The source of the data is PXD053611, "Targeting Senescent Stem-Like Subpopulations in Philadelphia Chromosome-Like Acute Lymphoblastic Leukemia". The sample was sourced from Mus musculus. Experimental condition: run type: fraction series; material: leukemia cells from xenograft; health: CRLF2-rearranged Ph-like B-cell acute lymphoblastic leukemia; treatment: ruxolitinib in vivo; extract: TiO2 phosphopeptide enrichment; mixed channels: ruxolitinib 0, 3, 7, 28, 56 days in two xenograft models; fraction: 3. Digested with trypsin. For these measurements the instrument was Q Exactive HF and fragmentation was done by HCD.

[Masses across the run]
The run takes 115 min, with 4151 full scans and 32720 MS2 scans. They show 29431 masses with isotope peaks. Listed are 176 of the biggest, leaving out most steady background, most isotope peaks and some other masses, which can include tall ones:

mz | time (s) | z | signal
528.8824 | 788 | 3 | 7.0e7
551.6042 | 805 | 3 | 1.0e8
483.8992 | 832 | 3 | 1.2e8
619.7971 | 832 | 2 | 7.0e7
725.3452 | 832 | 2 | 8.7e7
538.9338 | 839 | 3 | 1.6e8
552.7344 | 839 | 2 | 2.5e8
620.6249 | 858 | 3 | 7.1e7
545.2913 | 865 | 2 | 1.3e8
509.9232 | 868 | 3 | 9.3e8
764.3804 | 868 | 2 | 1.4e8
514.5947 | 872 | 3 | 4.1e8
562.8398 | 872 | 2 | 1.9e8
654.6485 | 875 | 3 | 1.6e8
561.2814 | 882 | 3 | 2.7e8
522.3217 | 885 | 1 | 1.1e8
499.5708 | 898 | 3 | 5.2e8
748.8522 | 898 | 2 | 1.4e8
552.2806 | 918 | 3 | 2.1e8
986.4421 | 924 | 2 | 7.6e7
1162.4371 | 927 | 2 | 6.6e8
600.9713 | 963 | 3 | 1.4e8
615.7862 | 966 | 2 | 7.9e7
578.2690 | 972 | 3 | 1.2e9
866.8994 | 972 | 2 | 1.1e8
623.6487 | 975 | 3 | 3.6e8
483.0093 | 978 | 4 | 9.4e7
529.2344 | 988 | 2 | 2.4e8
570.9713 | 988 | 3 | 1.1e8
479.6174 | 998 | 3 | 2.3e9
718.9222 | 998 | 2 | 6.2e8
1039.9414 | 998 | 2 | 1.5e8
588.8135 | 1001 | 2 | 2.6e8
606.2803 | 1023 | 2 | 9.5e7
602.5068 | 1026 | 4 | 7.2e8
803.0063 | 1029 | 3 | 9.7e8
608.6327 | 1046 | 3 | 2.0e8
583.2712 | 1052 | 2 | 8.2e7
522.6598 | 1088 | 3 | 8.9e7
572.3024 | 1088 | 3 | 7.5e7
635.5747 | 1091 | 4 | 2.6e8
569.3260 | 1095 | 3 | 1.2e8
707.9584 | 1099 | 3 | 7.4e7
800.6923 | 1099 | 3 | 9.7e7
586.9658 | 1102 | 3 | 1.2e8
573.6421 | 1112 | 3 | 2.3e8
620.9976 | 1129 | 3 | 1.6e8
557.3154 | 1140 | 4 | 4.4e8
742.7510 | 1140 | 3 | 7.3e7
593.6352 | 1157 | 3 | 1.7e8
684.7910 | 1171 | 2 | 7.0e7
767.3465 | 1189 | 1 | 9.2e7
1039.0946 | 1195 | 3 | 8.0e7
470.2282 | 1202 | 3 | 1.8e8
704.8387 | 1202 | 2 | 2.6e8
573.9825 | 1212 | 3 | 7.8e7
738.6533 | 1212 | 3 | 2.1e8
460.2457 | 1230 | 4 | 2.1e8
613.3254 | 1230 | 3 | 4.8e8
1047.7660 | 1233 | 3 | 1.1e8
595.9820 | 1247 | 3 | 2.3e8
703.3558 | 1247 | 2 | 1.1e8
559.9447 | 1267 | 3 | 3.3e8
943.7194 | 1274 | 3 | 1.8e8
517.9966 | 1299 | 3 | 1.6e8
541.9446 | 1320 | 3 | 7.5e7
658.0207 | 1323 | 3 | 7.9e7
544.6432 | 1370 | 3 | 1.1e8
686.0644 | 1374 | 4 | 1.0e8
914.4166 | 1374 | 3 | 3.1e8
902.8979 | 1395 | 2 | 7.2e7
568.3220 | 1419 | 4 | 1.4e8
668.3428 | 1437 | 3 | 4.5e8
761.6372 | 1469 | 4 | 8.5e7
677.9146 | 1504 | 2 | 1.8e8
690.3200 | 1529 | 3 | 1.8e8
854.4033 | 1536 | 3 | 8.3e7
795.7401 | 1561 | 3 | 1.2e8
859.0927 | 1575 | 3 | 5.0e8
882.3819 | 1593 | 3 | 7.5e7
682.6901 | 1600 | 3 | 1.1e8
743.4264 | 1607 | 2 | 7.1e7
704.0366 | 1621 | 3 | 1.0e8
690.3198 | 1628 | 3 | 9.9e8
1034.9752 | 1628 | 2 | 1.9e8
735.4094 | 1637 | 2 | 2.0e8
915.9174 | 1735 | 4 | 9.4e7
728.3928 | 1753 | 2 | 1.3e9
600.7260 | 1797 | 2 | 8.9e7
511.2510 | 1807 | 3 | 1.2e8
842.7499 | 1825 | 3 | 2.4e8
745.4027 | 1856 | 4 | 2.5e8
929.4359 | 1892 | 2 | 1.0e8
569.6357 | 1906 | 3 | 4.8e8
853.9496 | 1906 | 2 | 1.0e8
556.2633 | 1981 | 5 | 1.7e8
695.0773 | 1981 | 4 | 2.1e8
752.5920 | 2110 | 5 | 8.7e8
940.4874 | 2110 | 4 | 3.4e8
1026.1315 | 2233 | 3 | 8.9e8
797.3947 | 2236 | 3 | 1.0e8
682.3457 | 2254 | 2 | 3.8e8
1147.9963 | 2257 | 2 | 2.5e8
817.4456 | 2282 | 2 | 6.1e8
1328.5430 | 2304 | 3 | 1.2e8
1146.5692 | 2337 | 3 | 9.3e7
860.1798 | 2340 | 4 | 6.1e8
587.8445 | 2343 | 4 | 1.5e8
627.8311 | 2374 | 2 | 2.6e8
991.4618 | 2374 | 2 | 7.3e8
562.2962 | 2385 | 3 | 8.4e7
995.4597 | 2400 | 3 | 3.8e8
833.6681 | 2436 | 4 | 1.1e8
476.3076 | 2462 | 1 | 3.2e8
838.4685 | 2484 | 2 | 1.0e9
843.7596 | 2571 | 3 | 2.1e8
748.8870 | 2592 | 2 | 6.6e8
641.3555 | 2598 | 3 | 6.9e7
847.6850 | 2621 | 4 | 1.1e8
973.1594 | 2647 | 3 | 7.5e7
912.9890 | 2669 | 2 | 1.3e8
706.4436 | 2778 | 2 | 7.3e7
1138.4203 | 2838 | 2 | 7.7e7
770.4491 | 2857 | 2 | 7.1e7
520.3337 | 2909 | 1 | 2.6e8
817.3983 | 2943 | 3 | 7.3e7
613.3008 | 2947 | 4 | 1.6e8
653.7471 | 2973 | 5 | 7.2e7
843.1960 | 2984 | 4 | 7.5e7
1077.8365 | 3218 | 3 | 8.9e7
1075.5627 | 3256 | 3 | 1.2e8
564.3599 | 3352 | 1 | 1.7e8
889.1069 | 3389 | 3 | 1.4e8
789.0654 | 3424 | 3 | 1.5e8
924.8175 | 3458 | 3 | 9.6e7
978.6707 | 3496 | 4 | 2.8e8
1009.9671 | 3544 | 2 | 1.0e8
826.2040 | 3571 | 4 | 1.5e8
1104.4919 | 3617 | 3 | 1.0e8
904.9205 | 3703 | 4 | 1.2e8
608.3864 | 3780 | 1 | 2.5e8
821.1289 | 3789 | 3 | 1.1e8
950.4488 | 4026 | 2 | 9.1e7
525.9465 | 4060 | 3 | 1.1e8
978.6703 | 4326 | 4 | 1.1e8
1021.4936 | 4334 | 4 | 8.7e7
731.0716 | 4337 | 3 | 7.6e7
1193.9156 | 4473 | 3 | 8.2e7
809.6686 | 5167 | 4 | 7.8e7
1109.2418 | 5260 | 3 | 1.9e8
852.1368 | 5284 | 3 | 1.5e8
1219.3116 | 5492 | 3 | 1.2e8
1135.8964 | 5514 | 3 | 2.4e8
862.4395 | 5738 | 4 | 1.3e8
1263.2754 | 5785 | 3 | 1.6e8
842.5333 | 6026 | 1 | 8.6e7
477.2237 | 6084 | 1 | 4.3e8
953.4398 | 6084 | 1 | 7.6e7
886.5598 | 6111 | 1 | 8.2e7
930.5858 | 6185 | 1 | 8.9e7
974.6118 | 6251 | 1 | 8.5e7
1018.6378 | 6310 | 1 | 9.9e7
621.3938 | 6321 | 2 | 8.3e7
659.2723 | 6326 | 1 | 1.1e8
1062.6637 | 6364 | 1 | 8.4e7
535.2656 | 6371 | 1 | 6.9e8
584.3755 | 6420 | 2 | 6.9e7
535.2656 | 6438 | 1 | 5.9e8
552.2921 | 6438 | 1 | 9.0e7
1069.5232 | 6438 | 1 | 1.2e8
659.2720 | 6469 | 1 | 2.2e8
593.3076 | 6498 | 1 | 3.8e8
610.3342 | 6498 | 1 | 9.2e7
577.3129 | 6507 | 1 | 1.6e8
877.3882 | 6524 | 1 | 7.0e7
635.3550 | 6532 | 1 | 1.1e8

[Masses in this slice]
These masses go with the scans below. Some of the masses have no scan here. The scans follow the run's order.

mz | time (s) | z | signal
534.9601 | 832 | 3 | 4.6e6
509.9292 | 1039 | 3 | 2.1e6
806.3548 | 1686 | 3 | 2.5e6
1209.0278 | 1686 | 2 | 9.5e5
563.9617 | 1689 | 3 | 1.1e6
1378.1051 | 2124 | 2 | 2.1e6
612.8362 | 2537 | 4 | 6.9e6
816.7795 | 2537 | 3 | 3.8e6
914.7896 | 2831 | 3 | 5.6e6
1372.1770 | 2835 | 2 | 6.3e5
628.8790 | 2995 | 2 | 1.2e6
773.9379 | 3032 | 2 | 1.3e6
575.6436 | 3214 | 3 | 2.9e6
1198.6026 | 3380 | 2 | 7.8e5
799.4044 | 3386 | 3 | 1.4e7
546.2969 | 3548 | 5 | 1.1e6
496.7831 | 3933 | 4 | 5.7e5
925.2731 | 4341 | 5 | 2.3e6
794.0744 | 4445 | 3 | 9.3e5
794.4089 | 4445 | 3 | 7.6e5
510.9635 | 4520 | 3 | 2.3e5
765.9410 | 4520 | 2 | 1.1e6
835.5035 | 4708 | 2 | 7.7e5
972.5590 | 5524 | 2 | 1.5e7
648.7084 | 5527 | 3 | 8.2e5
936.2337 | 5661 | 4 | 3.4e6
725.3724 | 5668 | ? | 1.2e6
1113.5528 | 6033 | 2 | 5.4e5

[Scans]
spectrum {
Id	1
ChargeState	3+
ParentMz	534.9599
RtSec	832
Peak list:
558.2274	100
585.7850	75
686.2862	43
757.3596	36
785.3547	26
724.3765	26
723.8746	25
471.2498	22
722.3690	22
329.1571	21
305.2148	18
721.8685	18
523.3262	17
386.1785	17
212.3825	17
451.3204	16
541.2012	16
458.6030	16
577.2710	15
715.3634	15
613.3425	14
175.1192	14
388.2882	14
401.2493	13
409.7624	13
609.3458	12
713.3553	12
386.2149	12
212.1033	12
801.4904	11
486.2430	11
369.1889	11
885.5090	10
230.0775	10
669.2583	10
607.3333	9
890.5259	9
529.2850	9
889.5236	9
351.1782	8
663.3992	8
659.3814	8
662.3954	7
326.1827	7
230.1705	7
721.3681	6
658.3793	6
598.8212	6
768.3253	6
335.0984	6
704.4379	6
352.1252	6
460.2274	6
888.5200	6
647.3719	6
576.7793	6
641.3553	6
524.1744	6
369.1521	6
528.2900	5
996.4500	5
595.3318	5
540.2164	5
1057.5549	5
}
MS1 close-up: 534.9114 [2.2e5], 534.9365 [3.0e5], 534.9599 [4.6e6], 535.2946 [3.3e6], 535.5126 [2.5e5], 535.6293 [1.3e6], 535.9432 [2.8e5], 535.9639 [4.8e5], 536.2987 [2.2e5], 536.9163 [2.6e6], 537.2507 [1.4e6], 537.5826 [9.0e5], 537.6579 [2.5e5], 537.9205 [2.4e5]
ID: NDRGDQVPNRK(+304.21)
Reliability: almost certain, 99%
Annotated peaks: 451.3204 [y1], 409.7624 [y4++], 523.3262 [y6++], 609.3458 [y8++], 458.6030 [y9+++], 230.0775 [b2], 386.1785 [b3], 558.2274 [b5], 686.2862 [b6], 785.3547 [b7], 996.4500 [b9], 576.7793 [b10++], 704.4379 [y3-NH3], 801.4904 [y4-NH3], 401.2493 [y4-NH3++], 369.1521 [b3-NH3], 540.2164 [b5-H2O], 541.2012 [b5-NH3], 669.2583 [b6-NH3], 768.3253 [b7-NH3], 757.3596 [a7], 529.2850 [prec-NH3+++], 329.1571 [int. DRG], 305.2148 [cleaved tag]

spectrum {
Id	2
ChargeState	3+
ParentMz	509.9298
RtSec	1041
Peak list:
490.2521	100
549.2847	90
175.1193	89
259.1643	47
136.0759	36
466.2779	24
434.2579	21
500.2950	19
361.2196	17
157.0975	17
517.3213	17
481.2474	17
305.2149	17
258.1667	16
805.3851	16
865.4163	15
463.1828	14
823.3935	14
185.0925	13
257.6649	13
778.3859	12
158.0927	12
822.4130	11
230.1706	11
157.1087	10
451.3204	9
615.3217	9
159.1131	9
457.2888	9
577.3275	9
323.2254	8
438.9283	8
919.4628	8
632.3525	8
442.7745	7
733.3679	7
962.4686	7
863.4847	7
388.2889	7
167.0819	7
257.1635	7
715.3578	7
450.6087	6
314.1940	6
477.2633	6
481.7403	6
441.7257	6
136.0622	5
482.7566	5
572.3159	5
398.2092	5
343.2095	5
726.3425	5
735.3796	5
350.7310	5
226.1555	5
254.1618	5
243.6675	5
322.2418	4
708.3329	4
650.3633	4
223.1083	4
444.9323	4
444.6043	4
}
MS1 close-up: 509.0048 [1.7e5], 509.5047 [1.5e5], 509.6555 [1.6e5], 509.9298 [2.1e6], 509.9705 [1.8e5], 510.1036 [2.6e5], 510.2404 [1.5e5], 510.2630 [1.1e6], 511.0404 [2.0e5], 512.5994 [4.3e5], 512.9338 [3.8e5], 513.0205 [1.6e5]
ID: (+304.21)-EDPSYDSVRR
Reliability: almost certain, 99%
Annotated peaks: 175.1193 [y1], 517.3213 [y4], 259.1643 [y4++], 632.3525 [y5], 398.2092 [y6++], 441.7257 [y7++], 490.2521 [y8++], 434.2579 [b1], 549.2847 [b2], 733.3679 [b4], 157.1087 [y1-H2O], 158.0927 [y1-NH3], 314.1940 [y2-NH3], 500.2950 [y4-NH3], 615.3217 [y5-NH3], 778.3859 [y6-NH3], 865.4163 [y7-NH3], 962.4686 [y8-NH3], 481.2474 [y8-H2O++], 481.7403 [y8-NH3++], 715.3578 [b4-H2O], 157.0975 [int. PS-CO], 167.0819 [int. PS-H2O], 185.0925 [int. PS], 343.2095 [int. SVR], 463.1828 [int. DPSY], 136.0759 [imm. Y], 305.2149 [cleaved tag]

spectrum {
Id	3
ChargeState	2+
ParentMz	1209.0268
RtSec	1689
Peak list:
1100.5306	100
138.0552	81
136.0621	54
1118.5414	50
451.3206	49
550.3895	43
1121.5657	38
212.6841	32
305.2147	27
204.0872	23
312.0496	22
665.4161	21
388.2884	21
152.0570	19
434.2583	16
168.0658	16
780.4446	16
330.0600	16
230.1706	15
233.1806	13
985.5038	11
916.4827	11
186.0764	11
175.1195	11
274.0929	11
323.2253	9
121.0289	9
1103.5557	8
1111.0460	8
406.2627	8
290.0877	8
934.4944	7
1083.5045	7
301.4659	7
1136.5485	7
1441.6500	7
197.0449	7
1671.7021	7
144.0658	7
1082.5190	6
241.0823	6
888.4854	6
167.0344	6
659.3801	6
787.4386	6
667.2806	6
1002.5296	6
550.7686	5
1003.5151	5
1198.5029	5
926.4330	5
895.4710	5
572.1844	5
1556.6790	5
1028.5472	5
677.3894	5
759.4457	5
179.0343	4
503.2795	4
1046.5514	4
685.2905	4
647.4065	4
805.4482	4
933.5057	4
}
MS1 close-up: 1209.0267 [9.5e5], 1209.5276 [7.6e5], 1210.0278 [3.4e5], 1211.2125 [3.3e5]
ID: (+304.21)-ES(+79.97)RQES(+79.97)DPEDDDVK(+304.21)
Reliability: almost certain, 99%
Annotated peaks: 451.3206 [y1], 550.3895 [y2], 665.4161 [y3], 780.4446 [y4], 895.4710 [y5], 1121.5657 [y7], 434.2583 [b1], 647.4065 [y3-H2O], 1103.5557 [y7-H2O], 503.2795 [b2-H3PO4], 659.3801 [b3-H3PO4], 787.4386 [b4-H3PO4], 916.4827 [b5-H3PO4], 1198.5029 [b7-H3PO4], 406.2627 [a1], 572.1844 [int. PEDDD], 305.2147 [cleaved tag]

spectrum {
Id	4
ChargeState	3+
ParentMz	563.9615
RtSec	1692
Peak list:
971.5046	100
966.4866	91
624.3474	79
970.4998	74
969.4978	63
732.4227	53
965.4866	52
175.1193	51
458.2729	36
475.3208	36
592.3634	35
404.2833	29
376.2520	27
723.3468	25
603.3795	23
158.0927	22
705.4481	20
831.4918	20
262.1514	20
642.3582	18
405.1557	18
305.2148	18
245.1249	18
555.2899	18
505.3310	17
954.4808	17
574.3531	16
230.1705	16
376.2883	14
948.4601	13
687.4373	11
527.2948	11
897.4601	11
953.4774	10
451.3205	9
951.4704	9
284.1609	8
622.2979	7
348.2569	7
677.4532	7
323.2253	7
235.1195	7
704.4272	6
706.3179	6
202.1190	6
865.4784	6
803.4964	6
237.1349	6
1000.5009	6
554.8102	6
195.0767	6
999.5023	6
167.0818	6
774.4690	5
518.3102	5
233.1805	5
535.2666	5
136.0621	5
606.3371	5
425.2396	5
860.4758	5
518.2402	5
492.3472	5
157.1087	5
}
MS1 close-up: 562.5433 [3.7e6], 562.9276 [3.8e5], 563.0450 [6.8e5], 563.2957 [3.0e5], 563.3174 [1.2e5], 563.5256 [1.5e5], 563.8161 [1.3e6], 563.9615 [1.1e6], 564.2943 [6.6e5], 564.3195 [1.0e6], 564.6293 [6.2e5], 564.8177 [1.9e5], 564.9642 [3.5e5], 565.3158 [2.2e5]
ID: (+304.21)-AVQEVHPS(+79.97)PVSR
Reliability: almost certain, 99%
Annotated peaks: 175.1193 [y1], 262.1514 [y2], 458.2729 [y4], 376.2520 [b1], 475.3208 [b2], 603.3795 [b3], 732.4227 [b4], 831.4918 [b5], 157.1087 [y1-H2O], 158.0927 [y1-NH3], 245.1249 [y2-NH3], 527.2948 [y5-H3PO4], 624.3474 [y6-H3PO4], 860.4758 [y8-H3PO4], 348.2569 [a1], 704.4272 [a4], 803.4964 [a5], 284.1609 [int. PVS], 305.2148 [cleaved tag]

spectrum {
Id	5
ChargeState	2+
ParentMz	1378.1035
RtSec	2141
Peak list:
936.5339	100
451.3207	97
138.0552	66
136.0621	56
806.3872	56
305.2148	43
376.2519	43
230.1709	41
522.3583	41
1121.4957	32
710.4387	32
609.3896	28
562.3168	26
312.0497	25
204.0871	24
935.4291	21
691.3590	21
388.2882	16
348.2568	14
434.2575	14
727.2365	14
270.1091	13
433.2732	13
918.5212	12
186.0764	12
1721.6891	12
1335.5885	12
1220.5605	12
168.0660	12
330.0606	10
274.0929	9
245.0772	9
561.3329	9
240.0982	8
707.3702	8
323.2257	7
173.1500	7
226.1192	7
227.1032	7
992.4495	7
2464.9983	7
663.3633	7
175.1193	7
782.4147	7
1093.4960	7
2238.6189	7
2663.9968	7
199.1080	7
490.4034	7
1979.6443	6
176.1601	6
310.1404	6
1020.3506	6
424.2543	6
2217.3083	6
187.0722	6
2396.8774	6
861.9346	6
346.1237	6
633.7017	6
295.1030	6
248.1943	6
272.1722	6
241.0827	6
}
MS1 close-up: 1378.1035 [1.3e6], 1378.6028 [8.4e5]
ID: (+304.21)-AGEEDEGEVDS(+79.97)DSDPETSAK(+304.21)
Reliability: about even, 50%
Alternative assignments: (+304.21)-AGEEDEGEVDSDS(+79.97)DPETSAK(+304.21) - about even, 45%
Annotated peaks for the first candidate: 451.3207 [y1], 522.3583 [y2], 609.3896 [y3], 710.4387 [y4], 936.5339 [y6], 376.2519 [b1], 433.2732 [b2], 562.3168 [b3], 691.3590 [b4], 806.3872 [b5], 935.4291 [b6], 992.4495 [b7], 1121.4957 [b8], 1220.5605 [b9], 1335.5885 [b10], 918.5212 [y6-H2O], 1721.6891 [b14-H3PO4], 348.2568 [a1], 663.3633 [a4], 1093.4960 [a8], 187.0722 [int. GE], 199.1080 [int. PE-CO], 227.1032 [int. PE], 245.0772 [int. ED], 305.2148 [cleaved tag]

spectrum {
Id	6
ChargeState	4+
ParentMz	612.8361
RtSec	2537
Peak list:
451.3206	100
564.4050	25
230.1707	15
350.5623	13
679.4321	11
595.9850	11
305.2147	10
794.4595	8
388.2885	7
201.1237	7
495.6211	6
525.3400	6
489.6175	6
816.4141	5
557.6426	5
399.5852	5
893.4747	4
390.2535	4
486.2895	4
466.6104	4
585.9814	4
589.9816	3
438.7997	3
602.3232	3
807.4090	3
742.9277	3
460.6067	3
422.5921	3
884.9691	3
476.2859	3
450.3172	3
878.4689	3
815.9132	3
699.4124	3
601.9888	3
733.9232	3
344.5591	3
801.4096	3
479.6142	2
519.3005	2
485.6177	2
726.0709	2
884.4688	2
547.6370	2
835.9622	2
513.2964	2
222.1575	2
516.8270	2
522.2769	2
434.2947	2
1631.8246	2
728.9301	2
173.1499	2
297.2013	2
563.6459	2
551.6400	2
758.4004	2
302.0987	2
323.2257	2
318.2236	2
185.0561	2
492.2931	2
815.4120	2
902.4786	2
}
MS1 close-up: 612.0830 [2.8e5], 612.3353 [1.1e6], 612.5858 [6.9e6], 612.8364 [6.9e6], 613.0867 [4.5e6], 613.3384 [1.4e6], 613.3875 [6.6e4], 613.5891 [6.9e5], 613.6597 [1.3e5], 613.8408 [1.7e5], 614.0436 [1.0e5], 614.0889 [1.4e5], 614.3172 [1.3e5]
ID: (+304.21)-RK(+304.21)SS(+79.97)FSNSADDIK(+304.21) at M+1
Reliability: about even, 60%
Alternative assignments: (+304.21)-RK(+304.21)S(+79.97)SFSNSADDIK(+304.21) at M+1 - less likely, 30%
Annotated peaks for the first candidate: 451.3206 [y1], 564.4050 [y2], 679.4321 [y3], 794.4595 [y4], 434.2947 [y1-NH3], 438.7997 [b2-NH3++], 525.3400 [b4-H3PO4++], 699.4124 [b7-H3PO4++], 742.9277 [b8-H3PO4++], 835.9622 [b10-H3PO4++], 893.4747 [b11-H3PO4++], 302.0987 [int. ADD], 305.2147 [cleaved tag]

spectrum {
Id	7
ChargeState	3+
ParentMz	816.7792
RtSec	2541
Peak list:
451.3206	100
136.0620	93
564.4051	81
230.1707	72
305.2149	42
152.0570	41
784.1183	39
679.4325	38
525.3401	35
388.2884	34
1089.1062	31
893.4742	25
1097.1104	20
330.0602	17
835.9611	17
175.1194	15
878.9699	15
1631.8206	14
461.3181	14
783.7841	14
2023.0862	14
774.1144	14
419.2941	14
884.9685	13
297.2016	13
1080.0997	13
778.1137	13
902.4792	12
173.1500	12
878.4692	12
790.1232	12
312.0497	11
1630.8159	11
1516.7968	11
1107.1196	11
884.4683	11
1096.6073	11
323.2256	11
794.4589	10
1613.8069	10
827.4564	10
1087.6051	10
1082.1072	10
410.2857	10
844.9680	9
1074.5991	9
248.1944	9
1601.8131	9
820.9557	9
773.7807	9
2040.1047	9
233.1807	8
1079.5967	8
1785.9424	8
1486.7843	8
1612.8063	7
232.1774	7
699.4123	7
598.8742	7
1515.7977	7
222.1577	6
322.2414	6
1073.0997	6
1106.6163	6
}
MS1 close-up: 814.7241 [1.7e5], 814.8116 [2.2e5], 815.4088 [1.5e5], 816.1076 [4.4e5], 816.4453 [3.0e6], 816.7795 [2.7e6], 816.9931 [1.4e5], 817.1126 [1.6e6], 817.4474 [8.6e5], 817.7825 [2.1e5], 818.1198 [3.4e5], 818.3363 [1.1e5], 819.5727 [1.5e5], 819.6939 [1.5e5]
ID: (+304.21)-RK(+304.21)SS(+79.97)FSNSADDIK(+304.21) at M+1
Reliability: more likely than not, 65%
Alternative assignments: (+304.21)-RK(+304.21)S(+79.97)SFSNSADDIK(+304.21) at M+1 - less likely, 30%
Annotated peaks for the first candidate: 451.3206 [y1], 564.4051 [y2], 679.4325 [y3], 794.4589 [y4], 461.3181 [b1], 525.3401 [b4-H3PO4++], 598.8742 [b5-H3PO4++], 699.4123 [b7-H3PO4++], 835.9611 [b10-H3PO4++], 1785.9424 [b11-H3PO4], 893.4742 [b11-H3PO4++], 783.7841 [prec-H3PO4+++], 305.2149 [cleaved tag], 784.1183 [prec-H3PO4+++ iso1]

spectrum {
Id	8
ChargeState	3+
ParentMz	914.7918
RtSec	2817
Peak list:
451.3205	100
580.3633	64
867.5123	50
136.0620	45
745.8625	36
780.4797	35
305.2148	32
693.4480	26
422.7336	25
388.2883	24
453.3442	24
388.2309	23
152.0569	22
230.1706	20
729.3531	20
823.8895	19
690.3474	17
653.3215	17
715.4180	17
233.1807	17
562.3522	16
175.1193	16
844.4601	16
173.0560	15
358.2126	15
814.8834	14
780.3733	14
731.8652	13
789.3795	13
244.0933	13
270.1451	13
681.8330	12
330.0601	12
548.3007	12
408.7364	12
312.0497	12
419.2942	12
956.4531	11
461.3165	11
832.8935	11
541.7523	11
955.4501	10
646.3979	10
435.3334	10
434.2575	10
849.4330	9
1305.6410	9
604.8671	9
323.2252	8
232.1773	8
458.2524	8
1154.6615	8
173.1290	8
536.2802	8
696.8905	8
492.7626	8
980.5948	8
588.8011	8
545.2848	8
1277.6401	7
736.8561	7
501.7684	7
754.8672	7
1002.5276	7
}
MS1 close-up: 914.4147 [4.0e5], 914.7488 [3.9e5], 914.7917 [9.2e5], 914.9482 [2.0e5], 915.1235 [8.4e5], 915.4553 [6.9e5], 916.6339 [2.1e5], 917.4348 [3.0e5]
ID: (+304.21)-RANS(+79.97)EASSSEGQSSLSSLEK(+304.21)
Reliability: almost certain, 99%
Annotated peaks: 451.3205 [y1], 580.3633 [y2], 693.4480 [y3], 780.4797 [y4], 867.5123 [y5], 434.2575 [y5++], 980.5948 [y6], 1154.6615 [y8], 461.3165 [b1], 646.3979 [b3], 562.3522 [y2-H2O], 715.4180 [b4-H3PO4], 358.2126 [b4-H3PO4++], 844.4601 [b5-H3PO4], 422.7336 [b5-H3PO4++], 458.2524 [b6-H3PO4++], 1002.5276 [b7-H3PO4], 501.7684 [b7-H3PO4++], 541.7523 [b7-H2O++], 545.2848 [b8-H3PO4++], 588.8011 [b9-H3PO4++], 1305.6410 [b10-H3PO4], 653.3215 [b10-H3PO4++], 681.8330 [b11-H3PO4++], 745.8625 [b12-H3PO4++], 789.3795 [b13-H3PO4++], 832.8935 [b14-H3PO4++], 305.2148 [cleaved tag]

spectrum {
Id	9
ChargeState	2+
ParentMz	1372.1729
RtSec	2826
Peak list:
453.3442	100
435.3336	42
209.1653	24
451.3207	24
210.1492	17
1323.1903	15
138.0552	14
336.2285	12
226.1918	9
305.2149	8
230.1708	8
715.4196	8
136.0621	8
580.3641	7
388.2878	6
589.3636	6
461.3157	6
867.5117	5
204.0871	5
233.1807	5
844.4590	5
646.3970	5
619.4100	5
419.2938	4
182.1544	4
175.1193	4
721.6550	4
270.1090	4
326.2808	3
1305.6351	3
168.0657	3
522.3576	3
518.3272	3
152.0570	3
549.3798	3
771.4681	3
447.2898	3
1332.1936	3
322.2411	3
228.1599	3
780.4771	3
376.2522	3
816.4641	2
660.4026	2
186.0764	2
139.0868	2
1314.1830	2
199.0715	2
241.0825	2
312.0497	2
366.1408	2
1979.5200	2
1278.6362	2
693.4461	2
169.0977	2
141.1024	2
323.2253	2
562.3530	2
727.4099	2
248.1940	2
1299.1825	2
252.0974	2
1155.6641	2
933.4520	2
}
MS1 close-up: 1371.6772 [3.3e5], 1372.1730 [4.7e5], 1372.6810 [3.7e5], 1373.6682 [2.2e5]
ID: (+304.21)-RANS(+79.97)EASSSEGQ(+0.98)SSLSSLEK(+304.21)
Reliability: about even, 40%
Alternative assignments: (+304.21)-RANS(+79.97)EASSSEGQSSLSSLEK(+304.21) at M+1 - less likely, 20%; (+304.21)-RANSEAS(+79.97)SSEGQSSLSSLEK(+304.21) at M+1 - less likely, 5%; (+304.21)-RANSEASS(+79.97)SEGQSSLSSLEK(+304.21) at M+1 - less likely, 5%
Annotated peaks for the first candidate: 451.3207 [y1], 580.3641 [y2], 693.4461 [y3], 780.4771 [y4], 867.5117 [y5], 461.3157 [b1], 646.3970 [b3], 562.3530 [y2-H2O], 715.4196 [b4-H3PO4], 844.4590 [b5-H3PO4], 1305.6351 [b10-H3PO4], 933.4520 [b16-H3PO4++], 1323.1903 [prec-H3PO4++], 305.2149 [cleaved tag]

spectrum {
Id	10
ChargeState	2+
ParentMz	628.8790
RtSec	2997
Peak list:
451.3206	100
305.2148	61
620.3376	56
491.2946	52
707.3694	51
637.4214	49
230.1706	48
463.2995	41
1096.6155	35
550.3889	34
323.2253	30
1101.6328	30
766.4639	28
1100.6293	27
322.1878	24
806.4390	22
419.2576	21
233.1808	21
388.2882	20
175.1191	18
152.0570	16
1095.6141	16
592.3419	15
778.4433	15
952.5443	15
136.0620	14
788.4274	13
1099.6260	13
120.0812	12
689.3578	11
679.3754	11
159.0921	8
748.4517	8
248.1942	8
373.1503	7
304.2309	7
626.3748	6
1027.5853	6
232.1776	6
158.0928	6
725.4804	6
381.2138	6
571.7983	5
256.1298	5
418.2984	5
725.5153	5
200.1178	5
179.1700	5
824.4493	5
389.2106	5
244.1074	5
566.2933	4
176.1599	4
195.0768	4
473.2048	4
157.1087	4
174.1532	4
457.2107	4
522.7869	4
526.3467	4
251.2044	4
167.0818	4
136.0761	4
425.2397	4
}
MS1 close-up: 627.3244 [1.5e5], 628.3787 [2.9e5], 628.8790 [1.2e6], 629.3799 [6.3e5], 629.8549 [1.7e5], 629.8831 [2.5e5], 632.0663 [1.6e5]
ID: (+304.21)-GGNSSVK(+304.21)
Reliability: about even, 45%
Annotated peaks: 451.3206 [y1], 550.3889 [y2], 637.4214 [y3], 419.2576 [b2], 620.3376 [b4], 707.3694 [b5], 806.4390 [b6], 689.3578 [b5-H2O], 788.4274 [b6-H2O], 592.3419 [a4], 679.3754 [a5], 778.4433 [a6], 305.2148 [cleaved tag]

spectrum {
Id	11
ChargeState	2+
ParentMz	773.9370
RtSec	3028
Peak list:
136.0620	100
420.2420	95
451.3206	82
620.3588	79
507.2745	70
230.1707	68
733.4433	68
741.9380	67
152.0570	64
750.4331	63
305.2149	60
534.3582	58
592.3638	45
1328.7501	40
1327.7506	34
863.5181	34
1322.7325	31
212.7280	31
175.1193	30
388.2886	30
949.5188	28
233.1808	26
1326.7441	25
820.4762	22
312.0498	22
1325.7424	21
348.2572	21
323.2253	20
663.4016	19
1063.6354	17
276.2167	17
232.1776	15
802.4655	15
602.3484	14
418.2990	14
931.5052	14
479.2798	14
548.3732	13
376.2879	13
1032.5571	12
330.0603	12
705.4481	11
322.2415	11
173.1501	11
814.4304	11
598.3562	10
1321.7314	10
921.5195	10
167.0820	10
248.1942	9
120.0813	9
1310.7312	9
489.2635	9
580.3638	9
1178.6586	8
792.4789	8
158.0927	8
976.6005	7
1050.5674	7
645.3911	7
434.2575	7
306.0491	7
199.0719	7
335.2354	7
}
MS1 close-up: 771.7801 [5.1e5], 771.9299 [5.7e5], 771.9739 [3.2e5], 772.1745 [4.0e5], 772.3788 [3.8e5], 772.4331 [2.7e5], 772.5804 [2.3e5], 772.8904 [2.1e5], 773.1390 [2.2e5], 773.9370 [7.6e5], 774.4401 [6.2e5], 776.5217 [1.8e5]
ID: (+304.21)-DSILSEM(+15.99)K(+304.21)
Reliability: almost certain, 99%
Annotated peaks: 451.3206 [y1], 598.3562 [y2], 814.4304 [y4], 420.2420 [b1], 507.2745 [b2], 620.3588 [b3], 733.4433 [b4], 820.4762 [b5], 949.5188 [b6], 534.3582 [y2-CH4SO], 663.4016 [y3-CH4SO], 750.4331 [y4-CH4SO], 863.5181 [y5-CH4SO], 976.6005 [y6-CH4SO], 1063.6354 [y7-CH4SO], 489.2635 [b2-H2O], 602.3484 [b3-H2O], 802.4655 [b5-H2O], 931.5052 [b6-H2O], 1032.5571 [b7-CH4SO], 479.2798 [a2], 592.3638 [a3], 705.4481 [a4], 792.4789 [a5], 921.5195 [a6], 741.9380 [prec-CH4SO++], 305.2149 [cleaved tag]

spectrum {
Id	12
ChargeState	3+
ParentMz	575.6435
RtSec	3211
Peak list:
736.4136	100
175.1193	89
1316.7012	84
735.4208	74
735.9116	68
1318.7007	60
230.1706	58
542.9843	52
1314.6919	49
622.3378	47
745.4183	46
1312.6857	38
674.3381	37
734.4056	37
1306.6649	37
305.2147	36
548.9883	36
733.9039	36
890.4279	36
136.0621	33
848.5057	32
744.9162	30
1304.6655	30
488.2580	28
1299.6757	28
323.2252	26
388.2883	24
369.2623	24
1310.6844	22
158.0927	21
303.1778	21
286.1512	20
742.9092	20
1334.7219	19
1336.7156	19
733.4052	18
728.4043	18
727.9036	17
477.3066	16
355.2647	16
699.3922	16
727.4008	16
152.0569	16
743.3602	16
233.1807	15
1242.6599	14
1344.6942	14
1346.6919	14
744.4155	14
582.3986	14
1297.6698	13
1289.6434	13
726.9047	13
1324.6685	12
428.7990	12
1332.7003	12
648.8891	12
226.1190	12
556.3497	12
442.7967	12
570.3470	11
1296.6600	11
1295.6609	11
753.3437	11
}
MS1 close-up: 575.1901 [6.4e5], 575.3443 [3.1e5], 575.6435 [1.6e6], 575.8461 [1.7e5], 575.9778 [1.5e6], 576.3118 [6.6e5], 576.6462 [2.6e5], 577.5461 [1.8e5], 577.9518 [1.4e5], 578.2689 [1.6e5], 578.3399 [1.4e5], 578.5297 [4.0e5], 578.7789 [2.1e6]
ID: (+304.21)-K(+304.21)FS(+79.97)WGQQR
Reliability: almost certain, 99%
Annotated peaks: 175.1193 [y1], 303.1778 [y2], 488.2580 [y4], 674.3381 [y5], 369.2623 [b1++], 442.7967 [b2++], 158.0927 [y1-NH3], 286.1512 [y2-NH3], 743.3602 [y6-H3PO4], 890.4279 [y7-H3PO4], 477.3066 [b3-H3PO4++], 570.3470 [b4-H3PO4++], 542.9843 [prec-H3PO4+++], 305.2147 [cleaved tag]

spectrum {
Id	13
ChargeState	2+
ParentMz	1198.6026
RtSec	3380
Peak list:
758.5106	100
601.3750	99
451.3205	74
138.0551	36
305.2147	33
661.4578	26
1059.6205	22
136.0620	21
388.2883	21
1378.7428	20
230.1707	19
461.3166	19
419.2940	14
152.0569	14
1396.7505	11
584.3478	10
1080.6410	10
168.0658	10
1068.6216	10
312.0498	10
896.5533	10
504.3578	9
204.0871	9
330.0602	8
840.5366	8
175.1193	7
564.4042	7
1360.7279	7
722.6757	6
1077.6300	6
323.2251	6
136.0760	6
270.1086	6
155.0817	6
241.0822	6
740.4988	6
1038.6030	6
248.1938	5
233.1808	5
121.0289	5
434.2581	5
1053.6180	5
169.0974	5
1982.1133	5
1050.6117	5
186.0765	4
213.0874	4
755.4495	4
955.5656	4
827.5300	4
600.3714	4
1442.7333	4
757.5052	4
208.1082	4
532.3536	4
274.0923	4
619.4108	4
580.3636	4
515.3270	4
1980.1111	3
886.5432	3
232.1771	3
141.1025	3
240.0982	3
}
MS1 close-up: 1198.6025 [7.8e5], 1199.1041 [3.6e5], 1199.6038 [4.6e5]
ID: (+304.21)-RAS(+79.97)PGLSM(+15.99)PSSS(+79.97)PPIK(+304.21)
Reliability: about even, 45%
Alternative assignments: (+304.21)-RASPGLS(+79.97)M(+15.99)PSSS(+79.97)PPIK(+304.21) - less likely, 30%; (+304.21)-RASPGLSM(+15.99)PSS(+79.97)S(+79.97)PPIK(+304.21) - less likely, 10%; (+304.21)-RASPGLSM(+15.99)PS(+79.97)SS(+79.97)PPIK(+304.21) - less likely, 5%
Annotated peaks for the first candidate: 451.3205 [y1], 564.4042 [y2], 661.4578 [y3], 758.5106 [y4], 461.3166 [b1], 532.3536 [b2], 740.4988 [y4-H2O], 827.5300 [y5-H3PO4], 515.3270 [b2-NH3], 601.3750 [b3-H3PO4], 755.4495 [b5-H3PO4], 955.5656 [b7-H3PO4], 504.3578 [a2], 155.0817 [int. PG], 305.2147 [cleaved tag]

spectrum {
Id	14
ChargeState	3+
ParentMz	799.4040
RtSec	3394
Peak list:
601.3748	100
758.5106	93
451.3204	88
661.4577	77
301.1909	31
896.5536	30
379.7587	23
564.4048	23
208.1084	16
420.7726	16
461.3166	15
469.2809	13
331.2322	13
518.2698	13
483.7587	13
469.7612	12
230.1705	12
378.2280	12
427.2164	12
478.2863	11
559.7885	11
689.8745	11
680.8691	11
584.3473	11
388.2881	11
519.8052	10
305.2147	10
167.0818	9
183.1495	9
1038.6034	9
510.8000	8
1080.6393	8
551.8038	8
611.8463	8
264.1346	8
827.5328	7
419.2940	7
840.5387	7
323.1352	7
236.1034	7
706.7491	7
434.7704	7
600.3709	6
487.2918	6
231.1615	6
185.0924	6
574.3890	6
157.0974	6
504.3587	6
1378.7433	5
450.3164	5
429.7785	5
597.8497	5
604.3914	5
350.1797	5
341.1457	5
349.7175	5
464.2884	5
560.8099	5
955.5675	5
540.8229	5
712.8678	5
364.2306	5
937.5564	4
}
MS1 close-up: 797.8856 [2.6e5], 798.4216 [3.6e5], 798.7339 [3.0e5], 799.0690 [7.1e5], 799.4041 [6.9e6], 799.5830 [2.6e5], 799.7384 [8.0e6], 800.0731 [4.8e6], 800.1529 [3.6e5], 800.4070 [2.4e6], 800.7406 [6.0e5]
ID: (+304.21)-RAS(+79.97)PGLSM(+15.99)PSSS(+79.97)PPIK(+304.21)
Reliability: more likely than not, 80%
Alternative assignments: (+304.21)-RAS(+79.97)PGLSM(+15.99)PSS(+79.97)SPPIK(+304.21) - less likely, 10%; (+304.21)-RAS(+79.97)PGLSM(+15.99)PS(+79.97)SSPPIK(+304.21) - less likely, 10%
Annotated peaks for the first candidate: 451.3204 [y1], 564.4048 [y2], 661.4577 [y3], 331.2322 [y3++], 758.5106 [y4], 379.7587 [y4++], 461.3166 [b1], 231.1615 [b1++], 350.1797 [b3++], 427.2164 [b5++], 483.7587 [b6++], 827.5328 [y5-H3PO4], 601.3748 [b3-H3PO4], 301.1909 [b3-H3PO4++], 349.7175 [b4-H3PO4++], 378.2280 [b5-H3PO4++], 434.7704 [b6-H3PO4++], 955.5675 [b7-H3PO4], 478.2863 [b7-H3PO4++], 518.2698 [b7-H2O++], 551.8038 [b8-H3PO4++], 504.3587 [a2], 157.0974 [int. PS-CO], 167.0818 [int. PS-H2O], 185.0924 [int. PS], 305.2147 [cleaved tag]

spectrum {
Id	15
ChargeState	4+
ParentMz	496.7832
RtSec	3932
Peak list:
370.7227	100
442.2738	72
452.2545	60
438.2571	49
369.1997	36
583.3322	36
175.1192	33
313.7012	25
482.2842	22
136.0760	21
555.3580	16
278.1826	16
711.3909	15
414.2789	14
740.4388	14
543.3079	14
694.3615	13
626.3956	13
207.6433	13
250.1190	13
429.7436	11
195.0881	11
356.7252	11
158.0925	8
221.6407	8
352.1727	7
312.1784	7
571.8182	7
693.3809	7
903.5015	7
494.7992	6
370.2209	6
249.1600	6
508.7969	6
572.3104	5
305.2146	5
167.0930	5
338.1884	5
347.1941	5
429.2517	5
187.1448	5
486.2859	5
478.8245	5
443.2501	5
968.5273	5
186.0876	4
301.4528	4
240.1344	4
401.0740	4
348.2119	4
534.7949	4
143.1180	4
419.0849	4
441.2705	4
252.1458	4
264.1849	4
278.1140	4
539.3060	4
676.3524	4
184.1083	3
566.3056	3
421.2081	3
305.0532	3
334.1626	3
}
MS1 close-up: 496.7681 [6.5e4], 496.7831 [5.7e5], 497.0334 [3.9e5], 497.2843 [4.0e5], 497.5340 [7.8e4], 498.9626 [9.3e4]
ID: (+304.21)-HIANYISGIQTIGHR
Reliability: almost certain, 99%
Annotated peaks: 175.1192 [y1], 312.1784 [y2], 369.1997 [y3], 482.2842 [y4], 583.3322 [y5], 711.3909 [y6], 968.5273 [y9], 442.2738 [b1], 221.6407 [b1++], 555.3580 [b2], 278.1826 [b2++], 626.3956 [b3], 313.7012 [b3++], 740.4388 [b4], 370.7227 [b4++], 903.5015 [b5], 452.2545 [b5++], 508.7969 [b6++], 158.0925 [y1-NH3], 352.1727 [y3-NH3], 566.3056 [y5-NH3], 693.3809 [y6-H2O], 694.3615 [y6-NH3], 347.1941 [y6-H2O++], 443.2501 [b5-H2O++], 543.3079 [b7-H2O++], 571.8182 [b8-H2O++], 572.3104 [b8-NH3++], 414.2789 [a1], 167.0930 [int. GH-CO], 186.0876 [int. AN], 195.0881 [int. GH], 250.1190 [int. NY-CO], 278.1140 [int. NY], 421.2081 [int. YISG], 136.0760 [imm. Y], 305.2146 [cleaved tag]

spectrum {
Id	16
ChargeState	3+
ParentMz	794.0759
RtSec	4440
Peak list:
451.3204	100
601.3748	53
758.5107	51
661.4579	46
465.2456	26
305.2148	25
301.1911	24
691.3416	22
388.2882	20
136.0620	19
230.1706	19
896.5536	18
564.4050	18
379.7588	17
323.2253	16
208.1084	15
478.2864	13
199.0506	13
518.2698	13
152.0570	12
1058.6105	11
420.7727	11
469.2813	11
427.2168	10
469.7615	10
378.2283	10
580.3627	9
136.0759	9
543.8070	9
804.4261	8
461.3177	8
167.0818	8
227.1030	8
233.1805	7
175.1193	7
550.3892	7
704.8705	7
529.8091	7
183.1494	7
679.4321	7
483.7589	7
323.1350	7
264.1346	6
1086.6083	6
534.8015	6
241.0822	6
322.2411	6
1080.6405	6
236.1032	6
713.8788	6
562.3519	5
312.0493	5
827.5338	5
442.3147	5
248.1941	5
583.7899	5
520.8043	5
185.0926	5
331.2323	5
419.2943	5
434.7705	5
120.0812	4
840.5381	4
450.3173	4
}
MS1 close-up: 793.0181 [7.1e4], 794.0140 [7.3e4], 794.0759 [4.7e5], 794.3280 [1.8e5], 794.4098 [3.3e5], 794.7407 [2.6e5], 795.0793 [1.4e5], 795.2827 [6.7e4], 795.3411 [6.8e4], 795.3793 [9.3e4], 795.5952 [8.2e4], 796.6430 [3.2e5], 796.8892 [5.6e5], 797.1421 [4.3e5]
ID: (+304.21)-RAS(+79.97)PGLSMPSSS(+79.97)PPIK(+304.21)
Reliability: more likely than not, 75%
Alternative assignments: (+304.21)-RAS(+79.97)PGLSMPS(+79.97)SSPPIK(+304.21) - less likely, 10%; (+304.21)-RAS(+79.97)PGLSMPSS(+79.97)SPPIK(+304.21) - less likely, 10%
Annotated peaks for the first candidate: 451.3204 [y1], 564.4050 [y2], 661.4579 [y3], 331.2323 [y3++], 758.5107 [y4], 379.7588 [y4++], 461.3177 [b1], 427.2168 [b5++], 483.7589 [b6++], 827.5338 [y5-H3PO4], 601.3748 [b3-H3PO4], 301.1911 [b3-H3PO4++], 378.2283 [b5-H3PO4++], 434.7705 [b6-H3PO4++], 478.2864 [b7-H3PO4++], 518.2698 [b7-H2O++], 1086.6083 [b8-H3PO4], 543.8070 [b8-H3PO4++], 583.7899 [b8-H2O++], 167.0818 [int. PS-H2O], 185.0926 [int. PS], 305.2148 [cleaved tag]

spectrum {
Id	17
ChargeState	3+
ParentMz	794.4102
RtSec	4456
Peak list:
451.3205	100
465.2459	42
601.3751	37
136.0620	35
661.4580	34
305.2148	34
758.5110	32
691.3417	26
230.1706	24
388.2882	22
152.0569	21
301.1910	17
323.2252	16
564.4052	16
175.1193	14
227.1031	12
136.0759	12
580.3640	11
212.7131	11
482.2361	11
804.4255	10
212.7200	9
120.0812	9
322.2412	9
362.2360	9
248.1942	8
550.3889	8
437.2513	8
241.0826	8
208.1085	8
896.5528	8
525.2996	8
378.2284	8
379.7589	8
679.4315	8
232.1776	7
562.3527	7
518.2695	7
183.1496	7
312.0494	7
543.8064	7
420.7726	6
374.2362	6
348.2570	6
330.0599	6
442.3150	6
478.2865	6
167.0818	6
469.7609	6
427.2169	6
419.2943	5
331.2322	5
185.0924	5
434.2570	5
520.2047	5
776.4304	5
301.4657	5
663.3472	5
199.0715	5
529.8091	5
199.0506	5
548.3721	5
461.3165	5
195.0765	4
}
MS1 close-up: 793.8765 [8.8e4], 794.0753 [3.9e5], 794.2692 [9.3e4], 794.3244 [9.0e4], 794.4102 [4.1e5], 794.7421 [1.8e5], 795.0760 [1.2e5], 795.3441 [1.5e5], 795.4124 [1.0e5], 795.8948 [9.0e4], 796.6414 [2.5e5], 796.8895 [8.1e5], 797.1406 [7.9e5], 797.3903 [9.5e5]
ID: (+304.21)-RAS(+79.97)PGLSMPSSS(+79.97)PPIK(+304.21) at M+1
Reliability: about even, 60%
Alternative assignments: (+304.21)-RAS(+79.97)PGLSMPSS(+79.97)SPPIK(+304.21) at M+1 - less likely, 15%; (+304.21)-RAS(+79.97)PGLSMPS(+79.97)SSPPIK(+304.21) at M+1 - less likely, 15%
Annotated peaks for the first candidate: 451.3205 [y1], 564.4052 [y2], 661.4580 [y3], 331.2322 [y3++], 758.5110 [y4], 379.7589 [y4++], 461.3165 [b1], 427.2169 [b5++], 601.3751 [b3-H3PO4], 301.1910 [b3-H3PO4++], 378.2284 [b5-H3PO4++], 478.2865 [b7-H3PO4++], 518.2695 [b7-H2O++], 543.8064 [b8-H3PO4++], 305.2148 [cleaved tag]

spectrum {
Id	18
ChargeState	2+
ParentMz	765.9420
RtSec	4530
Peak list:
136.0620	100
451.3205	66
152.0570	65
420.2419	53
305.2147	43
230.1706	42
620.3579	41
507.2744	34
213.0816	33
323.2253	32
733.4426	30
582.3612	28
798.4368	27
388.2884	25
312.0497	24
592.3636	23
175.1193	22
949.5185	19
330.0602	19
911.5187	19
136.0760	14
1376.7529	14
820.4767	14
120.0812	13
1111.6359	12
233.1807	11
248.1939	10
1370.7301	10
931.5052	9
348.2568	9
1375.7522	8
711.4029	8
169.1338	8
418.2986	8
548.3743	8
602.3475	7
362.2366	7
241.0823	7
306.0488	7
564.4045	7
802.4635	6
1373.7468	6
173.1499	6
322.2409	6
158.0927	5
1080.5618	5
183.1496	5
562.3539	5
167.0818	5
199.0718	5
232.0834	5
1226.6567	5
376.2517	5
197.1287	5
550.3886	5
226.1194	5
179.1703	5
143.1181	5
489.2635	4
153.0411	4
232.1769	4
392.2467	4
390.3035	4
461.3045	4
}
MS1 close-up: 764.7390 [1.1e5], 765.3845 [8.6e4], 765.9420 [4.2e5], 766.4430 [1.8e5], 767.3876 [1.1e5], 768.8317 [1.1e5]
Compared with scan 11, the neutral mass is about 15.99 Da lighter. The peaks in common include that scan's b1, b2, b3, b4, b5, b6 and y1. Moved by the same mass: that scan's y2 to 582.3612, y4 to 798.4368.
ID: (+304.21)-DSILSEMK(+304.21)
Reliability: almost certain, 99%
Annotated peaks: 451.3205 [y1], 582.3612 [y2], 711.4029 [y3], 798.4368 [y4], 911.5187 [y5], 1111.6359 [y7], 420.2419 [b1], 507.2744 [b2], 620.3579 [b3], 733.4426 [b4], 820.4767 [b5], 949.5185 [b6], 1080.5618 [b7], 489.2635 [b2-H2O], 602.3475 [b3-H2O], 802.4635 [b5-H2O], 931.5052 [b6-H2O], 392.2467 [a1], 592.3636 [a3], 305.2147 [cleaved tag]

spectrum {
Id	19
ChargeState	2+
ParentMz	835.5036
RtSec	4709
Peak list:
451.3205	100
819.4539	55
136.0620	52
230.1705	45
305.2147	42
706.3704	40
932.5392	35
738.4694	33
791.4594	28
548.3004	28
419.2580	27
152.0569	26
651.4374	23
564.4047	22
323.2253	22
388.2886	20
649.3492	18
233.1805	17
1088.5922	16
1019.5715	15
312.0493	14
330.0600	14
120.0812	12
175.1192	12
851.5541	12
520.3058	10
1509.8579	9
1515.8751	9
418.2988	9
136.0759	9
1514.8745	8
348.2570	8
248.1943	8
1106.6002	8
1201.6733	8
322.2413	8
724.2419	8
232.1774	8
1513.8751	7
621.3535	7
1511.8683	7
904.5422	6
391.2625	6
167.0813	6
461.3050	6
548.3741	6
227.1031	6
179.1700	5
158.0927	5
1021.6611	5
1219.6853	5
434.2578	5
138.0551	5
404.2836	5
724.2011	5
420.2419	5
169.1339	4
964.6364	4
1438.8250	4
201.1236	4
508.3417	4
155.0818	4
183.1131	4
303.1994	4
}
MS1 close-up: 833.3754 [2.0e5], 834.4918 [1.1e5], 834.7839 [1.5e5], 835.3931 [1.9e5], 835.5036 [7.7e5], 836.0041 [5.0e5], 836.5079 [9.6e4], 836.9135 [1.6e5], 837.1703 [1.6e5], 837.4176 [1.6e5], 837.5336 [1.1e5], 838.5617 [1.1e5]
ID: (+304.21)-NETGLLSSIK(+304.21)
Reliability: almost certain, 99%
Annotated peaks: 451.3205 [y1], 564.4047 [y2], 651.4374 [y3], 738.4694 [y4], 851.5541 [y5], 964.6364 [y6], 1021.6611 [y7], 419.2580 [b1], 548.3004 [b2], 649.3492 [b3], 706.3704 [b4], 819.4539 [b5], 932.5392 [b6], 1019.5715 [b7], 1106.6002 [b8], 1219.6853 [b9], 1088.5922 [b8-H2O], 1201.6733 [b9-H2O], 391.2625 [a1], 520.3058 [a2], 621.3535 [a3], 791.4594 [a5], 904.5422 [a6], 183.1131 [int. LS-H2O], 201.1236 [int. LS], 305.2147 [cleaved tag]

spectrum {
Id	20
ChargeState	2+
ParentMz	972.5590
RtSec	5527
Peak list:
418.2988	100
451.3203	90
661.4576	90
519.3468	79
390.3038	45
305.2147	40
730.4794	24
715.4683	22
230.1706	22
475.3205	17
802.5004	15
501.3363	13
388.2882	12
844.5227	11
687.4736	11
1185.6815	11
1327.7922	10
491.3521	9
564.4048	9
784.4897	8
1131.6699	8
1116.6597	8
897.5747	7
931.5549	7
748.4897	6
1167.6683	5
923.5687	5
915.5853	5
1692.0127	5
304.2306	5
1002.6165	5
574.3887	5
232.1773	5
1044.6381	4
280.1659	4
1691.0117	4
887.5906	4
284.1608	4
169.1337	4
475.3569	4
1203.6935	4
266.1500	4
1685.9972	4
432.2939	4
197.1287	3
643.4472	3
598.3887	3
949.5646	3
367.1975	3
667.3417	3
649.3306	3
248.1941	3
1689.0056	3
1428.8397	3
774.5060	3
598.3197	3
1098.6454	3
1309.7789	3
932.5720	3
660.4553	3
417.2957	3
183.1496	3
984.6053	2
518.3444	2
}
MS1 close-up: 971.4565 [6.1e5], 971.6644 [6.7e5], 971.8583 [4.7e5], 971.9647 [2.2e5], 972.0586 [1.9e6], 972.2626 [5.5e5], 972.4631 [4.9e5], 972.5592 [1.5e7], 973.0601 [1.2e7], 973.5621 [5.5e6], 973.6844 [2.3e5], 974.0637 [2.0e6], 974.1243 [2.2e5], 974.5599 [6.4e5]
ID: (+304.21)-LTPVSLSNS(+79.97)PIK(+304.21)
Reliability: almost certain, 99%
Annotated peaks: 451.3203 [y1], 564.4048 [y2], 661.4576 [y3], 418.2988 [b1], 519.3468 [b2], 715.4683 [b4], 802.5004 [b5], 915.5853 [b6], 1002.6165 [b7], 1116.6597 [b8], 643.4472 [y3-H2O], 730.4794 [y4-H3PO4], 844.5227 [y5-H3PO4], 931.5549 [y6-H3PO4], 1044.6381 [y7-H3PO4], 1131.6699 [y8-H3PO4], 1327.7922 [y10-H3PO4], 1428.8397 [y11-H3PO4], 501.3363 [b2-H2O], 598.3887 [b3-H2O], 784.4897 [b5-H2O], 897.5747 [b6-H2O], 984.6053 [b7-H2O], 1098.6454 [b8-H2O], 1185.6815 [b9-H3PO4], 390.3038 [a1], 491.3521 [a2], 687.4736 [a4], 774.5060 [a5], 887.5906 [a6], 923.5687 [prec-H3PO4++], 169.1337 [int. PV-CO], 197.1287 [int. PV], 266.1500 [int. PVS-H2O], 284.1608 [int. PVS], 598.3197 [int. PVSLSN], 305.2147 [cleaved tag]

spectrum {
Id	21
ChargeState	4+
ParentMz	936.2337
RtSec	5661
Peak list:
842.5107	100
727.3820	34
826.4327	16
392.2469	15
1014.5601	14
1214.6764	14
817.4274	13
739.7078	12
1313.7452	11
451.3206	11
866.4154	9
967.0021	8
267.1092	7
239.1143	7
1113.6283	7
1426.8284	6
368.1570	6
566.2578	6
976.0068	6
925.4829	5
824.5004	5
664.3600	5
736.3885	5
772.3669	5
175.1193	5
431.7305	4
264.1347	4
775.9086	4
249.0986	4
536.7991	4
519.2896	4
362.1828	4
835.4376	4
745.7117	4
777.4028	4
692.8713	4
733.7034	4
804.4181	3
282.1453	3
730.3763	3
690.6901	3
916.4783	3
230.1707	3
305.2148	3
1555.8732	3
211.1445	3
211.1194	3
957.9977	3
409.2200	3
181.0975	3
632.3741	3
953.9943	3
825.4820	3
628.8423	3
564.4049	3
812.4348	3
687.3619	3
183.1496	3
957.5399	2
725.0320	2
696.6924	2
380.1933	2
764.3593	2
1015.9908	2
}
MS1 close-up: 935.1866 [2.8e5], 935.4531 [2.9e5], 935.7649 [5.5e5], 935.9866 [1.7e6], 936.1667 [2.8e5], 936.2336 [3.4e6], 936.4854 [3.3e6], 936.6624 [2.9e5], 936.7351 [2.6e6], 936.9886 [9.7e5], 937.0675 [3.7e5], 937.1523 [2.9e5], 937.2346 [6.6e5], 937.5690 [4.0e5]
ID: (+304.21)-SPGC(+57.02)RPLPSAGS(+79.97)PTPTTHEIVTVGDPLLSSGLR at M+1
Reliability: more likely than not, 75%
Alternative assignments: (+304.21)-SPGC(+57.02)RPLPSAGSPT(+79.97)PTTHEIVTVGDPLLSSGLR at M+1 - less likely, 20%
Annotated peaks for the first candidate: 175.1193 [y1], 519.2896 [y5], 632.3741 [y6], 842.5107 [y8], 957.5399 [y9], 1014.5601 [y10], 1113.6283 [y11], 1214.6764 [y12], 1313.7452 [y13], 1426.8284 [y14], 1555.8732 [y15], 392.2469 [b1], 431.7305 [b5++], 536.7991 [b7++], 628.8423 [b9++], 664.3600 [b10++], 692.8713 [b11++], 772.3669 [b19+++], 824.5004 [y8-H2O], 825.4820 [y8-NH3], 727.3820 [b12-H3PO4++], 775.9086 [b13-H3PO4++], 826.4327 [b14-H3PO4++], 866.4154 [b14-H2O++], 925.4829 [b16-H3PO4++], 976.0068 [b17-H3PO4++], 1015.9908 [b17-H2O++], 183.1496 [int. PL-CO], 211.1194 [int. TH-CO], 211.1445 [int. PL], 239.1143 [int. TH], 249.0986 [int. HE-H2O], 267.1092 [int. HE], 362.1828 [int. HEI-H2O], 368.1570 [int. THE], 380.1933 [int. HEI], 566.2578 [int. PTTHE], 305.2148 [cleaved tag]

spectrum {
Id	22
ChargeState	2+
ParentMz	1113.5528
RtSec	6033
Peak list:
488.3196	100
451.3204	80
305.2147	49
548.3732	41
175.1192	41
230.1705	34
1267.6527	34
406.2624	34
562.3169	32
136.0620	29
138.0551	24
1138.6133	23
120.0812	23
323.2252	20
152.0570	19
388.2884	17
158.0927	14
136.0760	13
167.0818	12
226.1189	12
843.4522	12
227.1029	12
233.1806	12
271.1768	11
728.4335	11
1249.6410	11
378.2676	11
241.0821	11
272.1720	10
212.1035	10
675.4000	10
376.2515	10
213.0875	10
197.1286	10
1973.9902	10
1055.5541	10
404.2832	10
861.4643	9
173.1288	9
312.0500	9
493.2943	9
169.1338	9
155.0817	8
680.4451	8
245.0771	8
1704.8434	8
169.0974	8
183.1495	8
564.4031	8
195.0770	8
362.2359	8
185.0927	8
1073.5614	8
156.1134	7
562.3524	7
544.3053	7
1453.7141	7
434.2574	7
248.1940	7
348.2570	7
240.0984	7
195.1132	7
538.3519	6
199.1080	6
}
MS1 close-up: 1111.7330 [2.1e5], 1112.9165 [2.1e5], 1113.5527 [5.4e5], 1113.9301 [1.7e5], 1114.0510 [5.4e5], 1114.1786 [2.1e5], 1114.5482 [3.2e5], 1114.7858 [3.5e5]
ID: (+304.21)-TSS(+79.97)IADEGTYTLDSILR
Reliability: highly likely, 95%
Annotated peaks: 175.1192 [y1], 488.3196 [y4], 1138.6133 [y10], 1267.6527 [y11], 1453.7141 [y13], 406.2624 [b1], 493.2943 [b2], 158.0927 [y1-NH3], 271.1768 [y2-NH3], 1249.6410 [y11-H2O], 562.3169 [b3-H3PO4], 675.4000 [b4-H3PO4], 861.4643 [b6-H3PO4], 378.2676 [a1], 136.0760 [imm. Y], 305.2147 [cleaved tag]

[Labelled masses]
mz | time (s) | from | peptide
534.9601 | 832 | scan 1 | NDRGDQVPNRK(+304.21)
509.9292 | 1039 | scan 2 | (+304.21)-EDPSYDSVRR
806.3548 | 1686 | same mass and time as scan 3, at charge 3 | (+304.21)-ES(+79.97)RQES(+79.97)DPEDDDVK(+304.21)
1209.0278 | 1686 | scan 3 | (+304.21)-ES(+79.97)RQES(+79.97)DPEDDDVK(+304.21)
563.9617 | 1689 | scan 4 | (+304.21)-AVQEVHPS(+79.97)PVSR
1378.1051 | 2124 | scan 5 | (+304.21)-AGEEDEGEVDS(+79.97)DSDPETSAK(+304.21) (site uncertain)
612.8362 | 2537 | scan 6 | (+304.21)-RK(+304.21)SS(+79.97)FSNSADDIK(+304.21) at M+1 (site uncertain)
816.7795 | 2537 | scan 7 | (+304.21)-RK(+304.21)SS(+79.97)FSNSADDIK(+304.21) at M+1 (site uncertain)
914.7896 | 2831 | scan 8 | (+304.21)-RANS(+79.97)EASSSEGQSSLSSLEK(+304.21)
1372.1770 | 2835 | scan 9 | (+304.21)-RANS(+79.97)EASSSEGQ(+0.98)SSLSSLEK(+304.21) (only a guess)
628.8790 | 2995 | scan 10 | (+304.21)-GGNSSVK(+304.21) (only a guess)
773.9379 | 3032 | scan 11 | (+304.21)-DSILSEM(+15.99)K(+304.21)
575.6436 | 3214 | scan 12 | (+304.21)-K(+304.21)FS(+79.97)WGQQR
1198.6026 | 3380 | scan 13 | (+304.21)-RAS(+79.97)PGLSM(+15.99)PSSS(+79.97)PPIK(+304.21) (site uncertain)
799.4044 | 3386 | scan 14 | (+304.21)-RAS(+79.97)PGLSM(+15.99)PSSS(+79.97)PPIK(+304.21) (site uncertain)
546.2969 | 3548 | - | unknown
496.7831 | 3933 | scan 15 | (+304.21)-HIANYISGIQTIGHR
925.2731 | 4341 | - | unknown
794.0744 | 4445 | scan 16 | (+304.21)-RAS(+79.97)PGLSMPSSS(+79.97)PPIK(+304.21) (site uncertain)
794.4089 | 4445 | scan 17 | (+304.21)-RAS(+79.97)PGLSMPSSS(+79.97)PPIK(+304.21) at M+1 (site uncertain)
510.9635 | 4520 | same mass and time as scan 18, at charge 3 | (+304.21)-DSILSEMK(+304.21)
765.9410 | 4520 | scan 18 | (+304.21)-DSILSEMK(+304.21)
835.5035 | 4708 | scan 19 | (+304.21)-NETGLLSSIK(+304.21)
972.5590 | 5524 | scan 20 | (+304.21)-LTPVSLSNS(+79.97)PIK(+304.21)
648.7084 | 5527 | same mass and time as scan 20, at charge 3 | (+304.21)-LTPVSLSNS(+79.97)PIK(+304.21)
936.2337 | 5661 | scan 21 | (+304.21)-SPGC(+57.02)RPLPSAGS(+79.97)PTPTTHEIVTVGDPLLSSGLR at M+1 (site uncertain)
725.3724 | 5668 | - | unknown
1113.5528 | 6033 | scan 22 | (+304.21)-TSS(+79.97)IADEGTYTLDSILR